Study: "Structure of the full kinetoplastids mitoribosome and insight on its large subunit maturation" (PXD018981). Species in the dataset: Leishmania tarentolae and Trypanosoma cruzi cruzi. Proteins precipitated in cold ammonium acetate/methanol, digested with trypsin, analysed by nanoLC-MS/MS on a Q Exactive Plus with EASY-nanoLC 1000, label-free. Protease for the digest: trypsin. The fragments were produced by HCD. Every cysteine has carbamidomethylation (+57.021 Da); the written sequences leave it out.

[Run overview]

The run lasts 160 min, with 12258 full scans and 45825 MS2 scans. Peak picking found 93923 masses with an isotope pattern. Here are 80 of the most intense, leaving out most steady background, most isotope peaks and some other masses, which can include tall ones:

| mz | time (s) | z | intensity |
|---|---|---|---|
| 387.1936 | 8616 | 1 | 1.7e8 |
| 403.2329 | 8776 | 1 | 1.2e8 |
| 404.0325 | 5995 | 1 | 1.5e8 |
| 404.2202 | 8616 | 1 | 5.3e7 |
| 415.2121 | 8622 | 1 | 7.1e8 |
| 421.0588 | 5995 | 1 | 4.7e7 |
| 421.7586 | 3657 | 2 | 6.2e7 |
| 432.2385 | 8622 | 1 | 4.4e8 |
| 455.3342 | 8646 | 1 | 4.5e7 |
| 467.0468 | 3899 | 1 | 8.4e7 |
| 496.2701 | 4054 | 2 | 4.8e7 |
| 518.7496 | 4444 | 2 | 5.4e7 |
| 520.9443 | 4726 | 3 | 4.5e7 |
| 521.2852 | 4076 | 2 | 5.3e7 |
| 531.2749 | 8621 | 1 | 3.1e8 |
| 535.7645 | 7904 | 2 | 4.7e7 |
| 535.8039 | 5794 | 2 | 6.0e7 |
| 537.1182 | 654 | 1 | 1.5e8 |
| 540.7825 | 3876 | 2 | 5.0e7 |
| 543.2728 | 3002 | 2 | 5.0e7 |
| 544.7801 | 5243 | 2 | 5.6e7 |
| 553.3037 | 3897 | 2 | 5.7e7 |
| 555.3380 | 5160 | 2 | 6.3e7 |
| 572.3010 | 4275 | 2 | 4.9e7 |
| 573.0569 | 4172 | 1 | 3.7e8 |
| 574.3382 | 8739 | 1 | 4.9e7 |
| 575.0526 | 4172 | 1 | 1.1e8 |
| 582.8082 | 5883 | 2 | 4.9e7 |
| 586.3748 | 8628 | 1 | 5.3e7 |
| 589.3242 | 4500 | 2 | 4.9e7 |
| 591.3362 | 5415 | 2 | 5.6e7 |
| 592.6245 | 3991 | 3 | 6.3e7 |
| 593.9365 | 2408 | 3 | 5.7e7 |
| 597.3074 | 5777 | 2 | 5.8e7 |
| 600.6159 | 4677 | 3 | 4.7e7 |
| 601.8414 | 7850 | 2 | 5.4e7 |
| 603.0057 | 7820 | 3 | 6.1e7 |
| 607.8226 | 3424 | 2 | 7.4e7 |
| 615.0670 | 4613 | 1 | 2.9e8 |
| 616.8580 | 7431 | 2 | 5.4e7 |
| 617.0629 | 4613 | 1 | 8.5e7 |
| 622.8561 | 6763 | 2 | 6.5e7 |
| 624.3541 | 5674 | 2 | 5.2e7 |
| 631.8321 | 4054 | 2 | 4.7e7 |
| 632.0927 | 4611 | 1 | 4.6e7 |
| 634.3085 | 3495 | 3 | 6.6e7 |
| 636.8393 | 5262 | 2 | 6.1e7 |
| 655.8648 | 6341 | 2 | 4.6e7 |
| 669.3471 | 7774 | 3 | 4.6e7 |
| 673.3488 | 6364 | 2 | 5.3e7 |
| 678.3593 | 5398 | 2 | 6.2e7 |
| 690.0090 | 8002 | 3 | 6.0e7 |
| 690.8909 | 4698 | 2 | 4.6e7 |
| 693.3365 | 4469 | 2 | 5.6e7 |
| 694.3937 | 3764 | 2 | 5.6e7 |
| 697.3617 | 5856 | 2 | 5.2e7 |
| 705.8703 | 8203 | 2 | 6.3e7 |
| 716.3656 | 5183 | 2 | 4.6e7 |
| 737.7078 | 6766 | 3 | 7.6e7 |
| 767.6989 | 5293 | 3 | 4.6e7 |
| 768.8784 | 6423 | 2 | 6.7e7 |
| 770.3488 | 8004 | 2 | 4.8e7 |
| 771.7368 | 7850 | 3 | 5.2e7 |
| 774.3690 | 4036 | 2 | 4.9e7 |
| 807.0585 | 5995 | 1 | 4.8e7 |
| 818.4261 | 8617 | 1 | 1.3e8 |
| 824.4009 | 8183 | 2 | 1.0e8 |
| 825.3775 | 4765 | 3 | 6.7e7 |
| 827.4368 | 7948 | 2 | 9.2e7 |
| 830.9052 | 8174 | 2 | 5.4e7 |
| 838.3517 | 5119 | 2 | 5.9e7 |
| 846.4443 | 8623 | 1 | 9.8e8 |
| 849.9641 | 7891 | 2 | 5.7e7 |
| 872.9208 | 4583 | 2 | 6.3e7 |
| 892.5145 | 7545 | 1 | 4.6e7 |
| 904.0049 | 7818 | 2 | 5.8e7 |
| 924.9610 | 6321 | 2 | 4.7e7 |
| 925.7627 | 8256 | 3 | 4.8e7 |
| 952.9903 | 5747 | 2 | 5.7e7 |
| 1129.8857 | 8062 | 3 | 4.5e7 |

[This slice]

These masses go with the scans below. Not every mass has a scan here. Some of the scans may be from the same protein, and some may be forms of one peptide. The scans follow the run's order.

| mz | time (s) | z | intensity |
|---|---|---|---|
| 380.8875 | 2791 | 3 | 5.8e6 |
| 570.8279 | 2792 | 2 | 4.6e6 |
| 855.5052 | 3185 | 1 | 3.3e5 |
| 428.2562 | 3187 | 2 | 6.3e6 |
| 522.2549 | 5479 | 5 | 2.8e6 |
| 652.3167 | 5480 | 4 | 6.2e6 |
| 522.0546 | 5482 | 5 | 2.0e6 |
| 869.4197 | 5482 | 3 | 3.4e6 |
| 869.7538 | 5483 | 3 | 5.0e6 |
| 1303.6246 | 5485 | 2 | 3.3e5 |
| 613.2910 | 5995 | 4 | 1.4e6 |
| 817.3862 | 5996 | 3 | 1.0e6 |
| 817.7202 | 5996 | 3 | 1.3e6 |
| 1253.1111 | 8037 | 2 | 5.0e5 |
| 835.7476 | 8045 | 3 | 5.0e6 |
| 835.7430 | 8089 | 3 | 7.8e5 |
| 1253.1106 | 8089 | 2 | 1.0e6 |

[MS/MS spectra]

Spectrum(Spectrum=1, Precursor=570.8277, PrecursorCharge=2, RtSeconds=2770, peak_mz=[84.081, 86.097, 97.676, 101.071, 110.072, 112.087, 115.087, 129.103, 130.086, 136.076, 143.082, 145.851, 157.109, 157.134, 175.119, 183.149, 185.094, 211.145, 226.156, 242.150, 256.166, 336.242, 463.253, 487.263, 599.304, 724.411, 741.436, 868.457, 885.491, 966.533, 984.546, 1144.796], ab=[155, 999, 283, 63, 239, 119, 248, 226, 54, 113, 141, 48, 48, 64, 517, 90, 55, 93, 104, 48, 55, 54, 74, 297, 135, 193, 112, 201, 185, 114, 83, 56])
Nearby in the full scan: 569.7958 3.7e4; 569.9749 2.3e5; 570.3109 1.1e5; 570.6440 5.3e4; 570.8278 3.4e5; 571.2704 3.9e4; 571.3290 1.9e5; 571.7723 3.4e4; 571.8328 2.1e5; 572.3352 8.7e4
Shortlist:
  AALGSPALRER | 0.90
Protein: Uncharacterized protein (LtaPh_2214500, A0A640KHV4)
Peak assignments: immonium L/I (86.097) | immonium R-17 (112.087) | a(2) (115.087) | b(2) (143.082) | y(1)-18 (157.109) | y(1) (175.119) | int SP (185.094) | int ALG (242.150) | b(3) (256.166) | y(6)-17 (724.411) | y(6) (741.436) | y(8)-17 (868.457) | y(8) (885.491) | b(10) (966.533)

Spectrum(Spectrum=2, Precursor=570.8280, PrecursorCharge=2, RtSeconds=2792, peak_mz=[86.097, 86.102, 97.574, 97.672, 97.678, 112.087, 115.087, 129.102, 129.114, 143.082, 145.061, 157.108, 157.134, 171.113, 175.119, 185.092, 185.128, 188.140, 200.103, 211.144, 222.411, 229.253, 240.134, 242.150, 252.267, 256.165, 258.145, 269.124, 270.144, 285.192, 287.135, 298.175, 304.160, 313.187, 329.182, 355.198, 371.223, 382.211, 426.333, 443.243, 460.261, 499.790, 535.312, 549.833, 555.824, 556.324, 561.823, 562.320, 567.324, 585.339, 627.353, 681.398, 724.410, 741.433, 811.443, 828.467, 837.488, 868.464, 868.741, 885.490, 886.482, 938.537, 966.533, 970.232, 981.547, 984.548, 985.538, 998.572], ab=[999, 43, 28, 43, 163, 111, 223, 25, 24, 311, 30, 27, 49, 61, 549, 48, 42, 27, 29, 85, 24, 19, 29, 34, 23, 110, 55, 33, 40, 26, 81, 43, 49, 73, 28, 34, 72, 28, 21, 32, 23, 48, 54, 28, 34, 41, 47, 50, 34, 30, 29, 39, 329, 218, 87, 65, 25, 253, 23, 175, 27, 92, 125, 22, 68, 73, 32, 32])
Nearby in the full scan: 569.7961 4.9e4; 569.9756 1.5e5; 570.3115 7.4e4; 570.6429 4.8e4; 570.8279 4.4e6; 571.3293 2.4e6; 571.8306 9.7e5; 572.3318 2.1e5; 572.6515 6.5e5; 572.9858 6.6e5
The same precursor as scan 1 and at about the same time. Recurring here: that scan's b(2), b(3), b(10), y(1), y(6) and y(8).
Shortlist:
  AALGSPALRER | 0.99
Protein: Uncharacterized protein (LtaPh_2214500, A0A640KHV4)
Peak assignments: immonium L/I (86.097) | immonium R-17 (112.087) | a(2) (115.087) | immonium R (129.114) | b(2) (143.082) | int GS (145.061) | y(1)-18 (157.108) | int AL-28 (157.134) | int LG (171.113) | y(1) (175.119) | int SP (185.092) | int AL (185.128) | int LGS-18 (240.134) | int ALG (242.150) | b(3) (256.165) | int LGS (258.145) | a(4) (285.192) | y(2)-17 (287.135) | y(2) (304.160) | b(4) (313.187) | int ALGS (329.182) | int LGSP (355.198) | y(6)^2 (371.223) | b(5)-18 (382.211) | y(8)^2 (443.243) | y(3) (460.261) | y(9)^2 (499.790) | y(10)^2 (535.312) | y(4)-17 (556.324) | precursor-18^2 (561.823) | precursor-17^2 (562.320) | int PALRE (567.324) | y(5)-17 (627.353) | b(8) (681.398) | y(6)-17 (724.410) | y(6) (741.433) | y(7)-17 (811.443) | y(7) (828.467) | b(9) (837.488) | y(8)-17 (868.464) | y(8) (885.490) | a(10) (938.537) | b(10) (966.533) | y(9)-17 (981.547) | y(9) (998.572)

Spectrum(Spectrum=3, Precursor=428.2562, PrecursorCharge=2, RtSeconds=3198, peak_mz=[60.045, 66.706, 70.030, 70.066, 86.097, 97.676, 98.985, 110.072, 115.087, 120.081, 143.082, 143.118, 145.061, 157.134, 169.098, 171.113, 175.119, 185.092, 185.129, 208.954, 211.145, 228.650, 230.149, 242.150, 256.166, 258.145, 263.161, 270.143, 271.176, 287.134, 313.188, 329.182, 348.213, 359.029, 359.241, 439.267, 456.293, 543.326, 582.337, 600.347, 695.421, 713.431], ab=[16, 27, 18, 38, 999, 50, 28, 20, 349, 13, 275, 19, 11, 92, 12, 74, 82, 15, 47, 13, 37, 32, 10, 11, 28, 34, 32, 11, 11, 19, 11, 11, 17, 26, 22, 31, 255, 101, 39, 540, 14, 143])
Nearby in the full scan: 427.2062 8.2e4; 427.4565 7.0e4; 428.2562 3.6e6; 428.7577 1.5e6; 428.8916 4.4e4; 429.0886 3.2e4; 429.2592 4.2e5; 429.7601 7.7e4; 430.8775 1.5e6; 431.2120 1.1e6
Compared with scan 1, the neutral mass is about 285.14 Da lighter. Shared peaks include scan 1's b(2), b(3) and y(1). Moved by the same mass: that scan's y(6) to 456.293 (y(4) here), y(8) to 600.347 (y(6) here).
Shortlist:
  AALGSPALR | 0.99
Protein: Uncharacterized protein (LtaPh_2214500, A0A640KHV4)
Peak assignments: immonium S (60.045) | immonium P (70.066) | immonium L/I (86.097) | a(2) (115.087) | b(2) (143.082) | int LG-28 (143.118) | int GS (145.061) | int AL-28 (157.134) | int PA (169.098) | int LG (171.113) | y(1) (175.119) | int SP (185.092) | int AL (185.129) | y(4)^2 (228.650) | int ALG (242.150) | b(3) (256.166) | int LGS (258.145) | y(5)-18^2 (263.161) | y(2)-17 (271.176) | b(4) (313.188) | int ALGS (329.182) | y(7)-18^2 (348.213) | y(3) (359.241) | y(4)-17 (439.267) | y(4) (456.293) | y(5) (543.326) | y(6)-18 (582.337) | y(6) (600.347) | y(7)-18 (695.421) | y(7) (713.431)

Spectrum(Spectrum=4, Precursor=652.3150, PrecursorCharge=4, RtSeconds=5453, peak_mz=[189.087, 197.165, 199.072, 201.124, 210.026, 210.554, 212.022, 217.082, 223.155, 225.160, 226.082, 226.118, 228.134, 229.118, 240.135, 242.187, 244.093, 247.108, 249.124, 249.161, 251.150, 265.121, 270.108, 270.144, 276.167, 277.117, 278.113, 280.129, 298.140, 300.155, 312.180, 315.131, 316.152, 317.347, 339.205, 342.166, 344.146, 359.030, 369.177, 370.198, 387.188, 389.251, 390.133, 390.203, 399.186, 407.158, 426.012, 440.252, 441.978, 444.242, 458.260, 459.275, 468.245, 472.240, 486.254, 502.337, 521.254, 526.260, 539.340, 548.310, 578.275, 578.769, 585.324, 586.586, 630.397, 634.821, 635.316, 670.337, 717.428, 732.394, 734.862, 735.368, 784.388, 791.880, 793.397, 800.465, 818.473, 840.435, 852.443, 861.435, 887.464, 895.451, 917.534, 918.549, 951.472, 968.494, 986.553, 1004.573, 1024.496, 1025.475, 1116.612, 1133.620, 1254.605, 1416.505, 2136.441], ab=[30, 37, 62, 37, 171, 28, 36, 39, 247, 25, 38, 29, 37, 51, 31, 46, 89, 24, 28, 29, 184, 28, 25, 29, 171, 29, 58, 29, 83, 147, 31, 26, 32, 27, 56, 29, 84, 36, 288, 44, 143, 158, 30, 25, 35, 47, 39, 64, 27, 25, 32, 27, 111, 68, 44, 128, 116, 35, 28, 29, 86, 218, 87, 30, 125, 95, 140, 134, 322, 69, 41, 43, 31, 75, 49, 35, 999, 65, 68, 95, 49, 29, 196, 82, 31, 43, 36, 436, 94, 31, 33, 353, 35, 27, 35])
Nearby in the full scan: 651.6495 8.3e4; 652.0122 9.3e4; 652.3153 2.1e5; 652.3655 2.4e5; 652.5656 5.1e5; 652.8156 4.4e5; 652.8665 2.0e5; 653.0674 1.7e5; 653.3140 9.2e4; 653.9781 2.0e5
Shortlist:
  LKDDLFEYNEALNACGSTPHRR | 0.90
Protein: Uncharacterized protein (LtaPh_2214500, A0A640KHV4)
Peak assignments: b(2)-17 (225.160) | b(2) (242.187) | b(3)-18 (339.205) | b(4) (472.240) | y(9)^2 (521.254) | y(4)-17 (548.310) | y(10)^2 (578.275) | b(5) (585.324) | y(11)^2 (634.821) | y(12)^2 (670.337) | b(6) (732.394) | y(13)^2 (734.862) | y(13)^2 isotope (735.368) | y(14)^2 (791.880) | b(7) (861.435) | b(8) (1024.496)

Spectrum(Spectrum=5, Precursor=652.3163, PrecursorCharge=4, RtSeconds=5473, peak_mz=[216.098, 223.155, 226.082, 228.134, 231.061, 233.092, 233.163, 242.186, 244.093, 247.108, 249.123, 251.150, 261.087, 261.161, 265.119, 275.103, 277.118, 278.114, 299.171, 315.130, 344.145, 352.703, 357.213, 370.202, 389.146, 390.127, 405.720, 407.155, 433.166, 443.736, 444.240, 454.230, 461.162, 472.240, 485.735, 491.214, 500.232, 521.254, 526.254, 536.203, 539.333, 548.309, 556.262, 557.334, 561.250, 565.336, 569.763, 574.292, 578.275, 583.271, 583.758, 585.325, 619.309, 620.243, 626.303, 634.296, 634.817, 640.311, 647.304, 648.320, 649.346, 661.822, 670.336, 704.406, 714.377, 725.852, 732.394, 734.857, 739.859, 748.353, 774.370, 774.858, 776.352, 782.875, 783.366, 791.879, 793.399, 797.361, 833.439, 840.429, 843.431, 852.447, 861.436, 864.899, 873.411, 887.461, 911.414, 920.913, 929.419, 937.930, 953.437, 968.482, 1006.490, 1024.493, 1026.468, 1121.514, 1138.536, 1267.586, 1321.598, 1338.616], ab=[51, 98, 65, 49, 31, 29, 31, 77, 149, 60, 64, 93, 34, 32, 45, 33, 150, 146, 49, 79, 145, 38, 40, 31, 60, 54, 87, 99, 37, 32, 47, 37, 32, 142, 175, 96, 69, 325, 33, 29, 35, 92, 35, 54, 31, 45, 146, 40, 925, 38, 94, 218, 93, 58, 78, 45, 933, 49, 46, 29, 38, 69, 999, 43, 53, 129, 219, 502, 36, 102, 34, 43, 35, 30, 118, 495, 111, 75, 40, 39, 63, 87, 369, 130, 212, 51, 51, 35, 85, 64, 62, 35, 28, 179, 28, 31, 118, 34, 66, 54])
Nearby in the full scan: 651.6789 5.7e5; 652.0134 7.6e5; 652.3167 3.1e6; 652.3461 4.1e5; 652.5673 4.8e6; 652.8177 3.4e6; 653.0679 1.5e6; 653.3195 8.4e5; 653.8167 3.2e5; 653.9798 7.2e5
The same precursor as scan 4 and at about the same time. Shared peaks include that scan's b(7), b(8), y(9)^2, y(10)^2, y(11)^2, y(12)^2, y(13)^2 and y(14)^2.
Shortlist:
  LKDDLFEYNEALNACGSTPHRR | 0.99
Protein: Uncharacterized protein (LtaPh_2214500, A0A640KHV4)
Peak assignments: int NE-28 (216.098) | int NE-18 (226.082) | int LN (228.134) | int DD (231.061) | int LF-28 (233.163) | b(2) (242.186) | int NE (244.093) | int FE-28 (249.123) | int LF (261.161) | int FE (277.118) | int YN (278.114) | int ALN (299.171) | int NEA (315.130) | int DDL (344.145) | b(3) (357.213) | int EYN-18 (389.146) | y(7)^2 (405.720) | int EYN (407.155) | b(4)-18 (454.230) | b(4) (472.240) | y(8)^2 (485.735) | int DDLF (491.214) | y(9)^2 (521.254) | y(4)-17 (548.309) | y(4) (565.336) | y(10)^2 (578.275) | b(5) (585.325) | y(11)-17^2 (626.303) | b(10)^2 (634.296) | y(11)^2 (634.817) | y(5)-17 (649.346) | y(12)-17^2 (661.822) | y(12)^2 (670.336) | b(6)-18 (714.377) | y(13)-18^2 (725.852) | b(6) (732.394) | y(13)^2 (734.857) | b(13)-18^2 (774.370) | b(13)-17^2 (774.858) | y(14)-18^2 (782.875) | y(14)^2 (791.879) | y(7)-17 (793.399) | a(7) (833.439) | b(7)-18 (843.431) | b(7) (861.436) | y(15)-17^2 (864.899) | y(15)^2 (873.411) | y(16)-17^2 (929.419) | y(16)^2 (937.930) | y(8)-17 (953.437) | b(8)-18 (1006.490) | b(8) (1024.493) | b(9)-17 (1121.514) | b(9) (1138.536) | b(10) (1267.586) | b(11)-17 (1321.598) | b(11) (1338.616)

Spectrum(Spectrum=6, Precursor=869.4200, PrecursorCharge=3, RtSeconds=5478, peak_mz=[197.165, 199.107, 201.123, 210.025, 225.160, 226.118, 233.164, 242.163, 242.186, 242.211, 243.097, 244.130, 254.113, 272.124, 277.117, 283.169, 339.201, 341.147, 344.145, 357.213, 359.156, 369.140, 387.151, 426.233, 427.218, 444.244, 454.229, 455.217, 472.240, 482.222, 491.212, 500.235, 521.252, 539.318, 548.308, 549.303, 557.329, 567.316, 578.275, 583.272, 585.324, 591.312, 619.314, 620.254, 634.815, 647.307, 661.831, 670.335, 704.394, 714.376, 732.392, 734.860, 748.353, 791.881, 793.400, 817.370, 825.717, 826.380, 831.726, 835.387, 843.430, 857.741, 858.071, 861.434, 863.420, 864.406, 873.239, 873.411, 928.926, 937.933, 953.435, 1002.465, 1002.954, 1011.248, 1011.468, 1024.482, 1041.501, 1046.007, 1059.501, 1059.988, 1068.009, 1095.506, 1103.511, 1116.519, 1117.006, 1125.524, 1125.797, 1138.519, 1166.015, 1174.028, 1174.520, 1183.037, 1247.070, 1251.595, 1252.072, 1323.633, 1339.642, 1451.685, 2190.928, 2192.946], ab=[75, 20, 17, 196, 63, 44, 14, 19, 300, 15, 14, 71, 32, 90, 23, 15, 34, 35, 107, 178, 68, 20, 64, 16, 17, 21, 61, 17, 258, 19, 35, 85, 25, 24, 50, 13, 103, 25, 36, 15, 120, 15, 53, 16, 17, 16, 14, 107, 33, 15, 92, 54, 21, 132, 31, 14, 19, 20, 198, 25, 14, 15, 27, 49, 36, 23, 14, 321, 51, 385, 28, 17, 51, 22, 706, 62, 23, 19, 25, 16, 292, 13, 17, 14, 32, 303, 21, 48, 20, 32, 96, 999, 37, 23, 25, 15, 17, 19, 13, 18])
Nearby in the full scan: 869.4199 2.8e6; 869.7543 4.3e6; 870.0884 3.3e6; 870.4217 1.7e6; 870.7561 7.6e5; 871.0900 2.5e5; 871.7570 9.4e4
The same neutral mass as scan 5, in a different charge state and at about the same time. Shared peaks include scan 5's y(9)^2, y(10)^2, y(11)^2, y(12)^2, y(13)^2, y(14)^2, y(15)^2 and y(16)^2.
Shortlist:
  LKDDLFEYNEALNACGSTPHRR | 0.99
Protein: Uncharacterized protein (LtaPh_2214500, A0A640KHV4)
Peak assignments: int TP (199.107) | b(2)-17 (225.160) | b(2) (242.186) | int KD (244.130) | int FE (277.117) | y(4)^2 (283.169) | b(3)-18 (339.201) | int DDL (344.145) | b(3) (357.213) | int KDD (359.156) | a(4) (444.244) | b(4)-18 (454.229) | b(4)-17 (455.217) | b(4) (472.240) | int DDLF (491.212) | y(9)^2 (521.252) | y(4)-17 (548.308) | a(5) (557.329) | b(5)-18 (567.316) | y(10)^2 (578.275) | b(5) (585.324) | y(11)^2 (634.815) | y(12)^2 (670.335) | a(6) (704.394) | b(6)-18 (714.376) | b(6) (732.392) | y(13)^2 (734.860) | y(14)^2 (791.881) | y(7)-17 (793.400) | y(21)^3 (831.726) | b(7)-18 (843.430) | b(7) (861.434) | precursor-18^3 (863.420) | y(15)-18^2 (864.406) | y(15)^2 (873.411) | y(16)-18^2 (928.926) | y(16)^2 (937.933) | y(8)-17 (953.435) | y(17)-18^2 (1002.465) | y(17)-17^2 (1002.954) | y(17)^2 (1011.468) | y(9) (1041.501) | y(18)-17^2 (1059.501) | y(18)^2 (1068.009) | y(19)-18^2 (1116.519) | y(19)-17^2 (1117.006) | y(19)^2 (1125.524) | b(20)^2 (1138.519) | y(20)-18^2 (1174.028) | y(20)-17^2 (1174.520) | y(20)^2 (1183.037) | y(21)^2 (1247.070) | y(11)-17 (1251.595)

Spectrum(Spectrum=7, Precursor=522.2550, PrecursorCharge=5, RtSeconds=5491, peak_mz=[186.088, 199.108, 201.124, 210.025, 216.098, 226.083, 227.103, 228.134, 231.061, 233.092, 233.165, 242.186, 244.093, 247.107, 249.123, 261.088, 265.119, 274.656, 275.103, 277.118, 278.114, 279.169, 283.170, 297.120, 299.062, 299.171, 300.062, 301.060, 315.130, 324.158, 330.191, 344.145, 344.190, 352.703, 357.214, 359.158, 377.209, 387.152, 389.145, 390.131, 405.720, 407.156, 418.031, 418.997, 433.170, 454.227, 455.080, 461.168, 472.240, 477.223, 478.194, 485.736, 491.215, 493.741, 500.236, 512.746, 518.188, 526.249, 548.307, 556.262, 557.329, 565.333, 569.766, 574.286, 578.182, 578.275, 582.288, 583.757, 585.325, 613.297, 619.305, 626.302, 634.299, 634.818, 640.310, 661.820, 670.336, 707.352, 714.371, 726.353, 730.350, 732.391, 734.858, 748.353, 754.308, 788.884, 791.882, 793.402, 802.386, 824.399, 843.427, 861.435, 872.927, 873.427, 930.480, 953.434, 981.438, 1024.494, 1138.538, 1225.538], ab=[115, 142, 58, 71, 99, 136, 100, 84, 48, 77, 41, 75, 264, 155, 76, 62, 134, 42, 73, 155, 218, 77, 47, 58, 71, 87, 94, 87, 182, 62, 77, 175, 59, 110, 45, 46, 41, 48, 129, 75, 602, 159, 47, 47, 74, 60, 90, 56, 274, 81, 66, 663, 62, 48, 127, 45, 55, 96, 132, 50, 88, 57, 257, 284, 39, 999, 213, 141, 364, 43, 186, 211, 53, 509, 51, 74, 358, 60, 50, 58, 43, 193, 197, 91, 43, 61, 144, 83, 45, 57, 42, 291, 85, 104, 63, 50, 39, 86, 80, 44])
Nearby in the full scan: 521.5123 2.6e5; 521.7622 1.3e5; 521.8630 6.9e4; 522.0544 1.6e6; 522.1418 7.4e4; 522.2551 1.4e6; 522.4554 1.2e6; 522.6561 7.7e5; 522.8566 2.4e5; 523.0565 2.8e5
Shortlist:
  LKDDLFEYNEALNACGSTPHRR via the M+1 peak | 0.99
Protein: Uncharacterized protein (LtaPh_2214500, A0A640KHV4)
Peak assignments: int NA (186.088) | int TP (199.108) | int NE-28 (216.098) | int NE-18 (226.083) | int LN (228.134) | int DD (231.061) | b(2) (242.186) | int NE (244.093) | int FE-28 (249.123) | y(4)-17^2 (274.656) | int FE (277.118) | int YN (278.114) | y(4)^2 (283.170) | int NEA-18 (297.120) | int ALN (299.171) | int NEA (315.130) | y(8)^3 (324.158) | int DDL (344.145) | b(3) (357.214) | int KDD (359.158) | y(6)^2 (377.209) | int EYN-18 (389.145) | y(7)^2 (405.720) | int EYN (407.156) | b(4)-18 (454.227) | b(4) (472.240) | y(8)-17^2 (477.223) | int YNEA (478.194) | y(8)^2 (485.736) | int DDLF (491.215) | y(4)-17 (548.307) | a(5) (557.329) | y(4) (565.333) | y(10)^2 (578.275) | b(5) (585.325) | y(11)-17^2 (626.302) | b(10)^2 (634.299) | y(11)^2 (634.818) | y(12)-17^2 (661.820) | y(12)^2 (670.336) | b(12)^2 (726.353) | b(6) (732.391) | y(13)^2 (734.858) | y(14)^2 (791.882) | y(7)-17 (793.402) | b(7)-18 (843.427) | b(7) (861.435) | y(8)-17 (953.434) | b(8) (1024.494) | b(9) (1138.538)

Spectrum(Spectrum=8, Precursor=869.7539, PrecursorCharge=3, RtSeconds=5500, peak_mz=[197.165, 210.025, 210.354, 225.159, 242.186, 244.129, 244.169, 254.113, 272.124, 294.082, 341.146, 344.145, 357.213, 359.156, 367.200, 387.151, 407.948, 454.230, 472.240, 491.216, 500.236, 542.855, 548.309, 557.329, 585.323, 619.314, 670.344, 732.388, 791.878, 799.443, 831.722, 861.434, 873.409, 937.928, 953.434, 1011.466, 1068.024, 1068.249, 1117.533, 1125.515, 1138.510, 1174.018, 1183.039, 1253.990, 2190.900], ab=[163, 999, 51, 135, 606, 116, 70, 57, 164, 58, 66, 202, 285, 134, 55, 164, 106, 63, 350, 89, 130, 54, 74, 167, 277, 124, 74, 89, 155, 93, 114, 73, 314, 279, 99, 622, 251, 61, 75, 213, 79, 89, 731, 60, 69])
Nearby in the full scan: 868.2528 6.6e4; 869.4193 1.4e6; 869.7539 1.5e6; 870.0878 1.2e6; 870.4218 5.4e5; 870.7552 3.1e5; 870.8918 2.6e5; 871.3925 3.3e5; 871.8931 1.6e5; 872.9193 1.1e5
Shortlist:
  LKDDLFEYNEALNACGSTPHRR via the M+1 peak | 0.90
Protein: Uncharacterized protein (LtaPh_2214500, A0A640KHV4)
Peak assignments: b(2)-17 (225.159) | b(2) (242.186) | int KD (244.129) | int DDL (344.145) | b(3) (357.213) | int KDD (359.156) | b(4)-18 (454.230) | b(4) (472.240) | int DDLF (491.216) | y(4)-17 (548.309) | a(5) (557.329) | b(5) (585.323) | b(6) (732.388) | y(14)^2 (791.878) | y(21)^3 (831.722) | b(7) (861.434) | y(15)^2 (873.409) | y(16)^2 (937.928) | y(8)-17 (953.434) | y(17)^2 (1011.466) | y(19)^2 (1125.515) | b(20)^2 (1138.510) | y(20)-18^2 (1174.018) | y(20)^2 (1183.039)

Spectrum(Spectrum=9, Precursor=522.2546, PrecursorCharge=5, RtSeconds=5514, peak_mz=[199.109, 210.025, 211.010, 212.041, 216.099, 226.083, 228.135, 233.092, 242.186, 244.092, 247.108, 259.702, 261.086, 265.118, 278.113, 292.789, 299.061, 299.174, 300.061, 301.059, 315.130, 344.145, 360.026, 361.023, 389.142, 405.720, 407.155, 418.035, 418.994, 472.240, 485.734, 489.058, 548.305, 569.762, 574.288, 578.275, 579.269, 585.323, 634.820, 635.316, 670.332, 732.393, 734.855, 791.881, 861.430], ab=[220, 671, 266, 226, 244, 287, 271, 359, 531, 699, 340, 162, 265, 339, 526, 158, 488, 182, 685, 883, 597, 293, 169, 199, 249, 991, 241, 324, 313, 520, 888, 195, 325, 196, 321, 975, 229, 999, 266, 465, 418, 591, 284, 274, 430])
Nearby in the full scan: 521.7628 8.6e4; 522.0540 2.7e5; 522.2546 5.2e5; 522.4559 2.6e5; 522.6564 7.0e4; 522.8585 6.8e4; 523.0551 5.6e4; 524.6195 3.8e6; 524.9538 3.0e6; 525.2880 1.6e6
Shortlist:
  LKDDLFEYNEALNACGSTPHRR via the M+1 peak | 0.99
Protein: Uncharacterized protein (LtaPh_2214500, A0A640KHV4)
Peak assignments: int TP (199.109) | int NE-28 (216.099) | int NE-18 (226.083) | int LN (228.135) | b(2) (242.186) | int NE (244.092) | int YN (278.113) | int ALN (299.174) | int NEA (315.130) | int DDL (344.145) | y(7)^2 (405.720) | int EYN (407.155) | b(4) (472.240) | y(8)^2 (485.734) | y(4)-17 (548.305) | y(10)-17^2 (569.762) | y(10)^2 (578.275) | b(5) (585.323) | y(11)^2 (634.820) | y(12)^2 (670.332) | b(6) (732.393) | y(13)^2 (734.855) | y(14)^2 (791.881) | b(7) (861.430)

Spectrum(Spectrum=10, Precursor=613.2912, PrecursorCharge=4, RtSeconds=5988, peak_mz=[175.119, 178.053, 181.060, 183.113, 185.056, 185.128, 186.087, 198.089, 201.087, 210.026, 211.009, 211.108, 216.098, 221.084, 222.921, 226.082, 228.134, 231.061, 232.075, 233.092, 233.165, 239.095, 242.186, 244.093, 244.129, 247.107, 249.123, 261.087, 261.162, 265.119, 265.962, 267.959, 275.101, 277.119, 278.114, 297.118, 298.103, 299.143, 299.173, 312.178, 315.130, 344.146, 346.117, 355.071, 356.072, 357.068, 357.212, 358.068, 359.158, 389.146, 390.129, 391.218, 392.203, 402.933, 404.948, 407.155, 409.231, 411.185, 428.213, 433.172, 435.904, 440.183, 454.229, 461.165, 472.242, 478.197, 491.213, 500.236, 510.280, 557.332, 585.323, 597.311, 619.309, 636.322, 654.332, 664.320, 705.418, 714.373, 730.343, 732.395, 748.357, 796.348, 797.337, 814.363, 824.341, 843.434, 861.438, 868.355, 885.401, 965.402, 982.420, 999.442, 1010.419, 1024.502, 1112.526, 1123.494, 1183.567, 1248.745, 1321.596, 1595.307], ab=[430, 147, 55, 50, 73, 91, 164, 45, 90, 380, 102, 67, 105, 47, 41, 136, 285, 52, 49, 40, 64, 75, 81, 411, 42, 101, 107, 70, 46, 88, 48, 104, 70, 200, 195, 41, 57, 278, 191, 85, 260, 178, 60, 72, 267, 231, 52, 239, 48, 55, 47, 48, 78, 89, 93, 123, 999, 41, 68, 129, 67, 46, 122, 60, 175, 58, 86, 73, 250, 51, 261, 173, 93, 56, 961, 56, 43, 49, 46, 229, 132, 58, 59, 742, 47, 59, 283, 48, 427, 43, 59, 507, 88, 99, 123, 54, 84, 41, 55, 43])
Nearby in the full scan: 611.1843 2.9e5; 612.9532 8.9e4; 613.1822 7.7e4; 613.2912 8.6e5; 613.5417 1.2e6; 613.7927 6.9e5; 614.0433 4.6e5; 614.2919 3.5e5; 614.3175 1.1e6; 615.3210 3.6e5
Against scan 4, this peptide measures about 156.10 Da lighter. The peaks in common include that scan's b(2), b(4), b(5), b(6), b(7) and b(8).
Shortlist:
  LKDDLFEYNEALNACGSTPHR | 0.99
Protein: Uncharacterized protein (LtaPh_2214500, A0A640KHV4)
Peak assignments: y(1) (175.119) | int AL (185.128) | int NA (186.087) | int EA (201.087) | int NE-28 (216.098) | int NE-18 (226.082) | int LN (228.134) | int DD (231.061) | int AC (232.075) | int LF-28 (233.165) | b(2) (242.186) | int NE (244.093) | int KD (244.129) | int FE-28 (249.123) | int LF (261.162) | int FE (277.119) | int YN (278.114) | int NEA-18 (297.118) | int ALN (299.173) | y(2) (312.178) | int NEA (315.130) | int DDL (344.146) | int NAC (346.117) | b(3) (357.212) | int KDD (359.158) | int EYN-18 (389.146) | y(3)-18 (391.218) | y(3)-17 (392.203) | int EYN (407.155) | y(3) (409.231) | int NEAL (428.213) | int FEY (440.183) | b(4)-18 (454.229) | b(4) (472.242) | int YNEA (478.197) | int DDLF (491.213) | y(4) (510.280) | a(5) (557.332) | b(5) (585.323) | y(5) (597.311) | y(6)-18 (636.322) | y(6) (654.332) | b(6) (732.395) | y(7)-18 (796.348) | y(7)-17 (797.337) | y(7) (814.363) | b(7)-18 (843.434) | b(7) (861.438) | y(8) (885.401) | y(9)-17 (982.420) | y(9) (999.442) | b(8) (1024.502) | y(10) (1112.526) | y(11) (1183.567) | b(11)-17 (1321.596)

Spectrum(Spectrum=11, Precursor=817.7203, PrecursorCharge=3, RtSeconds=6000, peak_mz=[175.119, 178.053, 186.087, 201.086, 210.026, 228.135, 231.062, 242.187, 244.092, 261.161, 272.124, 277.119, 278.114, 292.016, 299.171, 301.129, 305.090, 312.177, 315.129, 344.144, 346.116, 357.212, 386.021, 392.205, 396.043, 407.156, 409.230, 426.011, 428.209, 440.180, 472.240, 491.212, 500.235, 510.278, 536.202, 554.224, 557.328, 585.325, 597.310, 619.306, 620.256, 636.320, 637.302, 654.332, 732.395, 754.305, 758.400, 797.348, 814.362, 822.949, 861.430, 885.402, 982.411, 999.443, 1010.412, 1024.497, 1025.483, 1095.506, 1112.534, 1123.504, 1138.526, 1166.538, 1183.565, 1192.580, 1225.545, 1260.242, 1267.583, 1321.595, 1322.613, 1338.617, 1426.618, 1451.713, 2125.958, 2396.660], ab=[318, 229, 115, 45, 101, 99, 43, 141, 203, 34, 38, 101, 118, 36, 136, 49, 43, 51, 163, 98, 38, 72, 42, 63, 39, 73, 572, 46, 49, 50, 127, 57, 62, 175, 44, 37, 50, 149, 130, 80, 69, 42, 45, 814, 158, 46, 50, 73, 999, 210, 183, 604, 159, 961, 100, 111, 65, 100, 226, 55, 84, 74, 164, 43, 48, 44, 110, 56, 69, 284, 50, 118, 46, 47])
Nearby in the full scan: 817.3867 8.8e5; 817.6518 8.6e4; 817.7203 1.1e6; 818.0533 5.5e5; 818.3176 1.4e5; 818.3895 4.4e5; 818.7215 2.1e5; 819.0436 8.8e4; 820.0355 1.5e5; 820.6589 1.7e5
Shortlist:
  LKDDLFEYNEALNACGSTPHR via the M+1 peak | 0.99
Protein: Uncharacterized protein (LtaPh_2214500, A0A640KHV4)
Peak assignments: y(1) (175.119) | int NA (186.087) | int EA (201.086) | int LN (228.135) | int DD (231.062) | b(2) (242.187) | int NE (244.092) | int LF (261.161) | int FE (277.119) | int YN (278.114) | int ALN (299.171) | int CGS (305.090) | y(2) (312.177) | int NEA (315.129) | int DDL (344.144) | int NAC (346.116) | b(3) (357.212) | y(3)-17 (392.205) | int EYN (407.156) | y(3) (409.230) | int FEY (440.180) | b(4) (472.240) | int DDLF (491.212) | y(4) (510.278) | int EYNE (536.202) | int FEYN (554.224) | a(5) (557.328) | b(5) (585.325) | y(5) (597.310) | y(6)-18 (636.320) | y(6)-17 (637.302) | y(6) (654.332) | b(6) (732.395) | y(7) (814.362) | b(7) (861.430) | y(8) (885.402) | y(9)-17 (982.411) | y(9) (999.443) | b(8) (1024.497) | y(10)-17 (1095.506) | y(10) (1112.534) | y(11)-17 (1166.538) | y(11) (1183.565) | b(10) (1267.583) | b(11)-17 (1321.595) | b(11) (1338.617) | b(12) (1451.713)

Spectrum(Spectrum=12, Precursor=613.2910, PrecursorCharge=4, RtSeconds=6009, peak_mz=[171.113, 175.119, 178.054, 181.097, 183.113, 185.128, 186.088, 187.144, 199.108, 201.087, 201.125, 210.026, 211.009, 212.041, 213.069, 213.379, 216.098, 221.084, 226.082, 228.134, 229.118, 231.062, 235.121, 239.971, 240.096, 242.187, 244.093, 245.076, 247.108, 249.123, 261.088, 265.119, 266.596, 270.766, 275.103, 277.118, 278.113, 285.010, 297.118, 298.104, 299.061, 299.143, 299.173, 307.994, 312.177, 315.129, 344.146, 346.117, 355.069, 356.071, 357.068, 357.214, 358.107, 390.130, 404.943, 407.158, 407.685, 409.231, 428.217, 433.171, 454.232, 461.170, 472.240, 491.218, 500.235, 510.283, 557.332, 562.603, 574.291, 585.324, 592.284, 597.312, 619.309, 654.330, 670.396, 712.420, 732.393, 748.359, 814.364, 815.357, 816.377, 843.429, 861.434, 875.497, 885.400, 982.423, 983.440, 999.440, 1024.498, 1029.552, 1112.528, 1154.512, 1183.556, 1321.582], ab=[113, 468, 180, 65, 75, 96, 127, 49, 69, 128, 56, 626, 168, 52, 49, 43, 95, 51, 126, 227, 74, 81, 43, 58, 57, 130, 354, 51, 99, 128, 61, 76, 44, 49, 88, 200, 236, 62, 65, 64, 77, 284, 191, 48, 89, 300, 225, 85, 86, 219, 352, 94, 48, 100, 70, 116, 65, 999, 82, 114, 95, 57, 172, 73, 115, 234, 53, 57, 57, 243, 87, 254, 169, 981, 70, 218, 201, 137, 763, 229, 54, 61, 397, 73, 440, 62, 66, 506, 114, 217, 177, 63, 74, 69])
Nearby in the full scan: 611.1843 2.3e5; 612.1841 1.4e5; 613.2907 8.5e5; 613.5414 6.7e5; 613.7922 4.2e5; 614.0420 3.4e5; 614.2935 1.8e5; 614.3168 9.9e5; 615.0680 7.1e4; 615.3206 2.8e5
Same precursor as scan 10 and at about the same time. The peaks in common include that scan's y(4), y(5), y(6), y(7), y(8), y(9), y(10) and y(11).
Shortlist:
  LKDDLFEYNEALNACGSTPHR | 0.99
Protein: Uncharacterized protein (LtaPh_2214500, A0A640KHV4)
Peak assignments: int TP-28 (171.113) | y(1) (175.119) | int TP-18 (181.097) | int AL (185.128) | int NA (186.088) | int TP (199.108) | int EA (201.087) | int DL-28 (201.125) | int NE-28 (216.098) | int NE-18 (226.082) | int LN (228.134) | int DL (229.118) | int DD (231.062) | int PH (235.121) | b(2) (242.187) | int NE (244.093) | int FE-28 (249.123) | int FE (277.118) | int YN (278.113) | int NEA-18 (297.118) | int ALN (299.173) | y(2) (312.177) | int NEA (315.129) | int DDL (344.146) | int NAC (346.117) | b(3) (357.214) | int EYN (407.158) | y(7)^2 (407.685) | y(3) (409.231) | int NEAL (428.217) | b(4)-18 (454.232) | b(4) (472.240) | y(9)-18^2 (491.218) | y(4) (510.283) | a(5) (557.332) | b(5) (585.324) | y(11)^2 (592.284) | y(5) (597.312) | y(6) (654.330) | b(6) (732.393) | y(7) (814.364) | b(7)-18 (843.429) | b(7) (861.434) | y(8) (885.400) | y(9)-17 (982.423) | y(9) (999.440) | b(8) (1024.498) | y(10) (1112.528) | y(11) (1183.556)

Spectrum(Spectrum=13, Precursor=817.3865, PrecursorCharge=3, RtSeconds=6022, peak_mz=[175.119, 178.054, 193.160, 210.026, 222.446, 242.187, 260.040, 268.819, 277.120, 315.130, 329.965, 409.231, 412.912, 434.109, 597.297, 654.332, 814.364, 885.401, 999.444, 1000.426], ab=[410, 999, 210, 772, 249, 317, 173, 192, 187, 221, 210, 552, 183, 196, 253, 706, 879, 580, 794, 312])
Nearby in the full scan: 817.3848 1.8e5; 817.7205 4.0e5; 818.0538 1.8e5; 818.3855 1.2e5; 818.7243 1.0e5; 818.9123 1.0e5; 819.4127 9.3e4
Same neutral mass as scan 10, in a different charge state. Shared peaks include that scan's b(2), y(1), y(3), y(6), y(7), y(8) and y(9).
Shortlist:
  LKDDLFEYNEALNACGSTPHR | 0.90
Protein: Uncharacterized protein (LtaPh_2214500, A0A640KHV4)
Peak assignments: y(1) (175.119) | b(2) (242.187) | int FE (277.120) | int NEA (315.130) | y(3) (409.231) | y(6) (654.332) | y(7) (814.364) | y(8) (885.401) | y(9) (999.444)

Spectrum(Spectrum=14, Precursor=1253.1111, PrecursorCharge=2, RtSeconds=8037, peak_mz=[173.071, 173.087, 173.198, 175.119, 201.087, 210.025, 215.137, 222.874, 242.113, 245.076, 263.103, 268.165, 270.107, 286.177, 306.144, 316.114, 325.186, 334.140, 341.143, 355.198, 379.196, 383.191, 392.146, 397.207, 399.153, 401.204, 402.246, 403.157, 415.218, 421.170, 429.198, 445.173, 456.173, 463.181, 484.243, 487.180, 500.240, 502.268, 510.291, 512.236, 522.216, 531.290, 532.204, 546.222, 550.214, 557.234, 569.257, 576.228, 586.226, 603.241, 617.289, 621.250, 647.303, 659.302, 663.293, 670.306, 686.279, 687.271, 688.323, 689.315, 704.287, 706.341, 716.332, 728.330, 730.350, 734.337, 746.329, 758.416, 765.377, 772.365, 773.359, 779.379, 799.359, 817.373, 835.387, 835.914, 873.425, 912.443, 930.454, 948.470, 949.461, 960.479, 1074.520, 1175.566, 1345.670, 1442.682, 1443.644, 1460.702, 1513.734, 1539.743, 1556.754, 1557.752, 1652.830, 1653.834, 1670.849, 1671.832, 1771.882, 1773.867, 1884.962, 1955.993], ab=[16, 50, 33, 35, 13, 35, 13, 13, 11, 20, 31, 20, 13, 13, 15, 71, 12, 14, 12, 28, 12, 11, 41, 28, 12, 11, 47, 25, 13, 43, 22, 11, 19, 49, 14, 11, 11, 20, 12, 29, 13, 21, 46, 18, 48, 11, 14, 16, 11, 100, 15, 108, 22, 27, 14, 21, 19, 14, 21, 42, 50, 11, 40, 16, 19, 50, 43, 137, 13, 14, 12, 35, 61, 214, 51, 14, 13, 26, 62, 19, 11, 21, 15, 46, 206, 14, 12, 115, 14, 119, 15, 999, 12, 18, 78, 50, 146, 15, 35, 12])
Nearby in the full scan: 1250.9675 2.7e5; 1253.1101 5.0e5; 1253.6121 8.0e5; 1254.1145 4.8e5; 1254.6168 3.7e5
Shortlist:
  SAFDEALTLPN[Deamidated]GITNSDNIENLR | 0.99
Protein: Uncharacterized protein (LtaPh_2214500, A0A640KHV4)
Peak assignments: y(1) (175.119) | int EA (201.087) | int LT (215.137) | int DE (245.076) | int FD (263.103) | int ALT-18 (268.165) | int PN[Deamidated]G (270.107) | int ALT (286.177) | b(3) (306.144) | int DEA (316.114) | int AFD (334.140) | int LPN[Deamidated]G (383.191) | int FDE (392.146) | y(3) (402.246) | b(4)-18 (403.157) | int EALT (415.218) | b(4) (421.170) | int DEAL (429.198) | int AFDE (463.181) | int PN[Deamidated]GIT (484.243) | a(5) (522.216) | y(4) (531.290) | b(5)-18 (532.204) | b(5) (550.214) | b(6)-18 (603.241) | b(6) (621.250) | a(7) (706.341) | b(7)-18 (716.332) | b(7) (734.337) | y(6) (758.416) | y(14)^2 (779.379) | b(8)-18 (817.373) | b(8) (835.387) | y(15)^2 (835.914) | b(9)-18 (930.454) | b(9) (948.470) | y(8) (960.479) | y(9) (1074.520) | y(10) (1175.566) | y(12) (1345.670) | y(13)-18 (1442.682) | y(13) (1460.702) | y(14)-18 (1539.743) | y(14) (1557.752) | y(15)-18 (1652.830) | y(15)-18 isotope (1653.834) | y(15) (1670.849) | y(16) (1771.882) | y(17) (1884.962) | y(18) (1955.993)

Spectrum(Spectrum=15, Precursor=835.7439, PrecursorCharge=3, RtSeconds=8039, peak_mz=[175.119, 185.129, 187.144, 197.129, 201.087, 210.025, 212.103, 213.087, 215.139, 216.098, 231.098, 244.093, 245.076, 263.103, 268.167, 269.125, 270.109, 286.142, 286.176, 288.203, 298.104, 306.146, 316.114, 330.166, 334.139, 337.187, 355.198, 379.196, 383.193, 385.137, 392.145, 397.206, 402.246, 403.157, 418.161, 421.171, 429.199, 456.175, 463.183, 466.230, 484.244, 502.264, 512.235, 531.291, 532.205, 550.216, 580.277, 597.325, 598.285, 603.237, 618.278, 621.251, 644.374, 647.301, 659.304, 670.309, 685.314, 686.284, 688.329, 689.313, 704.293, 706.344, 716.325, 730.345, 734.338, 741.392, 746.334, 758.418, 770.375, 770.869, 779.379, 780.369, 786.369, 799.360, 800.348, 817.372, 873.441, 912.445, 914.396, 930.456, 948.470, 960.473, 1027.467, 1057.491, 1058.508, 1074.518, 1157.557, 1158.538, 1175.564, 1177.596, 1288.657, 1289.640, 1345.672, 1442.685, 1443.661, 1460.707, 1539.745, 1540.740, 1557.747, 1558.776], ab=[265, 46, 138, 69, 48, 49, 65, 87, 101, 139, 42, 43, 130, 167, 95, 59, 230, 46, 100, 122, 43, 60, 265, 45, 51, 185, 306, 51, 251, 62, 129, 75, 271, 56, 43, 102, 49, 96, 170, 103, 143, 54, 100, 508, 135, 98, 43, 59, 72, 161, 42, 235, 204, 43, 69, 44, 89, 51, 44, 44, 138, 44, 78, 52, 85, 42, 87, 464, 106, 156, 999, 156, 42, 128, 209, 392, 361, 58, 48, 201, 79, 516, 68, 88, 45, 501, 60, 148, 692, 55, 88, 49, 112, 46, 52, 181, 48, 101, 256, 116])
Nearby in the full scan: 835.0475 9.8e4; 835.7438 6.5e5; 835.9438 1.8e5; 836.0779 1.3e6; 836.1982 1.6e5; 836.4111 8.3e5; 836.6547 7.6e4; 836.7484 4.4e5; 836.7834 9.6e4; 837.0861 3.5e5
Same neutral mass as scan 14, at another charge and at about the same time. Recurring here: scan 14's y(6), y(8), y(9), y(10), y(12), y(13), y(14) and y(14)^2.
Shortlist:
  SAFDEALTLPN[Deamidated]GITNSDNIENLR | 0.90
Protein: Uncharacterized protein (LtaPh_2214500, A0A640KHV4)
Peak assignments: y(1) (175.119) | int AL (185.129) | int LT-28 (187.144) | int LT-18 (197.129) | int EA (201.087) | int PN[Deamidated] (213.087) | int LT (215.139) | int TN (216.098) | int EN (244.093) | int DE (245.076) | int FD (263.103) | int ALT-18 (268.167) | int PN[Deamidated]G (270.109) | int N[Deamidated]GI (286.142) | int ALT (286.176) | y(2) (288.203) | int DEA-18 (298.104) | b(3) (306.146) | int DEA (316.114) | int AFD (334.139) | int LPN[Deamidated]G (383.193) | int FDE (392.145) | y(3) (402.246) | b(4)-18 (403.157) | b(4) (421.171) | int DEAL (429.199) | int AFDE (463.183) | int PN[Deamidated]GIT (484.244) | y(4) (531.291) | b(5)-18 (532.205) | b(5) (550.216) | int PN[Deamidated]GITN (598.285) | b(6)-18 (603.237) | b(6) (621.251) | y(5) (644.374) | a(7) (706.344) | b(7)-18 (716.325) | b(7) (734.338) | y(6)-17 (741.392) | y(6) (758.418) | y(14)-18^2 (770.375) | y(14)-17^2 (770.869) | y(14)^2 (779.379) | b(8)-18 (817.372) | y(7) (873.441) | b(9)-18 (930.456) | b(9) (948.470) | y(8) (960.473) | y(9)-17 (1057.491) | y(9) (1074.518) | y(10)-18 (1157.557) | y(10)-17 (1158.538) | y(10) (1175.564) | y(11) (1288.657) | y(12) (1345.672) | y(13)-18 (1442.685) | y(13)-17 (1443.661) | y(13) (1460.707) | y(14)-18 (1539.745) | y(14)-17 (1540.740) | y(14) (1557.747)

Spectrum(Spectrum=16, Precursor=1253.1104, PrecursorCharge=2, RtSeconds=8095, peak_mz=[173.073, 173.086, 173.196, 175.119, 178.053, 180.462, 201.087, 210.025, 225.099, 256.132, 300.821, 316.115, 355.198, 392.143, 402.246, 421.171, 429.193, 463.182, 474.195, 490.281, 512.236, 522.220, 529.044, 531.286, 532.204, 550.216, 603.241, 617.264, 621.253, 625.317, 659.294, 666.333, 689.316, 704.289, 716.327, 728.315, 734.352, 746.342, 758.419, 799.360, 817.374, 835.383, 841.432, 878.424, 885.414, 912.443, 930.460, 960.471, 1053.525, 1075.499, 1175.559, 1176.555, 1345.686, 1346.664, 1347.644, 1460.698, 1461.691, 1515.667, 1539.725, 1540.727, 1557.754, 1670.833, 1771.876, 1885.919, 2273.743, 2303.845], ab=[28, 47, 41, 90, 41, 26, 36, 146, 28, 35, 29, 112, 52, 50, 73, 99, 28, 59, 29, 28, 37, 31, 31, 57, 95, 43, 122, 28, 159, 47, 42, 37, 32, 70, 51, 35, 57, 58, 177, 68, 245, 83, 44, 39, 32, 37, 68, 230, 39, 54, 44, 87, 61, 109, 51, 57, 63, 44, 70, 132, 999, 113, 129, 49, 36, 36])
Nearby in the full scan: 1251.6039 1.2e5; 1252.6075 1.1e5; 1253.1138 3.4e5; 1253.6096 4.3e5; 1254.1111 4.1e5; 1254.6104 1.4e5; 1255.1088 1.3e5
The same precursor as scan 14. A modification may sit on another residue here, which would move the fragments between the two sites. Shared peaks include that scan's y(3), y(4), y(6), y(8), y(13), y(14), y(15) and y(16).
Shortlist:
  SAFDEALTLPNGITN[Deamidated]SDNIENLR | 0.98
Protein: Uncharacterized protein (LtaPh_2214500, A0A640KHV4)
Peak assignments: y(1) (175.119) | int EA (201.087) | int DEA (316.115) | int FDE (392.143) | y(3) (402.246) | b(4) (421.171) | int AFDE (463.182) | a(5) (522.220) | y(4) (531.286) | b(5)-18 (532.204) | b(5) (550.216) | b(6)-18 (603.241) | b(6) (621.253) | b(7)-18 (716.327) | y(6) (758.419) | b(8)-18 (817.374) | b(8) (835.383) | b(9)-18 (930.460) | y(8) (960.471) | y(9) (1075.499) | y(10) (1176.555) | y(12) (1346.664) | y(13) (1460.698) | y(13) isotope (1461.691) | y(14)-18 (1539.725) | y(14)-17 (1540.727) | y(14) (1557.754) | y(15) (1670.833) | y(16) (1771.876)

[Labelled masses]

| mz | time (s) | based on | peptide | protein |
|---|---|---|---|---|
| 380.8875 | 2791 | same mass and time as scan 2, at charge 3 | AALGSPALRER | Uncharacterized protein (A0A640KHV4) |
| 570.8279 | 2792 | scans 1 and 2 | AALGSPALRER | Uncharacterized protein (A0A640KHV4) |
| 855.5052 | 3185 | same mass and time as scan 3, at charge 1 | AALGSPALR | Uncharacterized protein (A0A640KHV4) |
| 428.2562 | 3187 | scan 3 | AALGSPALR | Uncharacterized protein (A0A640KHV4) |
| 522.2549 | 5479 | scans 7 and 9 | LKDDLFEYNEALNACGSTPHRR via the M+1 peak | Uncharacterized protein (A0A640KHV4) |
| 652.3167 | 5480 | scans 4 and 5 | LKDDLFEYNEALNACGSTPHRR | Uncharacterized protein (A0A640KHV4) |
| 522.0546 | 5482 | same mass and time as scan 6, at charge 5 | LKDDLFEYNEALNACGSTPHRR | Uncharacterized protein (A0A640KHV4) |
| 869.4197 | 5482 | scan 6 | LKDDLFEYNEALNACGSTPHRR | Uncharacterized protein (A0A640KHV4) |
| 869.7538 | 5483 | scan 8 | LKDDLFEYNEALNACGSTPHRR via the M+1 peak | Uncharacterized protein (A0A640KHV4) |
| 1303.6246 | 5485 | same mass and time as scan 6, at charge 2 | LKDDLFEYNEALNACGSTPHRR | Uncharacterized protein (A0A640KHV4) |
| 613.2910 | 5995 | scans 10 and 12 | LKDDLFEYNEALNACGSTPHR | Uncharacterized protein (A0A640KHV4) |
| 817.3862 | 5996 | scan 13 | LKDDLFEYNEALNACGSTPHR | Uncharacterized protein (A0A640KHV4) |
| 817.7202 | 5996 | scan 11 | LKDDLFEYNEALNACGSTPHR via the M+1 peak | Uncharacterized protein (A0A640KHV4) |
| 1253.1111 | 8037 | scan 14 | SAFDEALTLPN[Deamidated]GITNSDNIENLR | Uncharacterized protein (A0A640KHV4) |
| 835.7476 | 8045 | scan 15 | SAFDEALTLPN[Deamidated]GITNSDNIENLR | Uncharacterized protein (A0A640KHV4) |
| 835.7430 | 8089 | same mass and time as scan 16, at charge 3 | SAFDEALTLPNGITN[Deamidated]SDNIENLR | Uncharacterized protein (A0A640KHV4) |
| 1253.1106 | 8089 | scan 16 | SAFDEALTLPNGITN[Deamidated]SDNIENLR | Uncharacterized protein (A0A640KHV4) |

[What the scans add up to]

- Scans 1, 2, 3, 4, 5, 6, 7, 8, 9, 10, 11, 12, 13, 14, 15 and 16: 5 peptides of Uncharacterized protein (LtaPh_2214500, A0A640KHV4). These scans cover residues 153-185 and 189-211 of its 445 residues.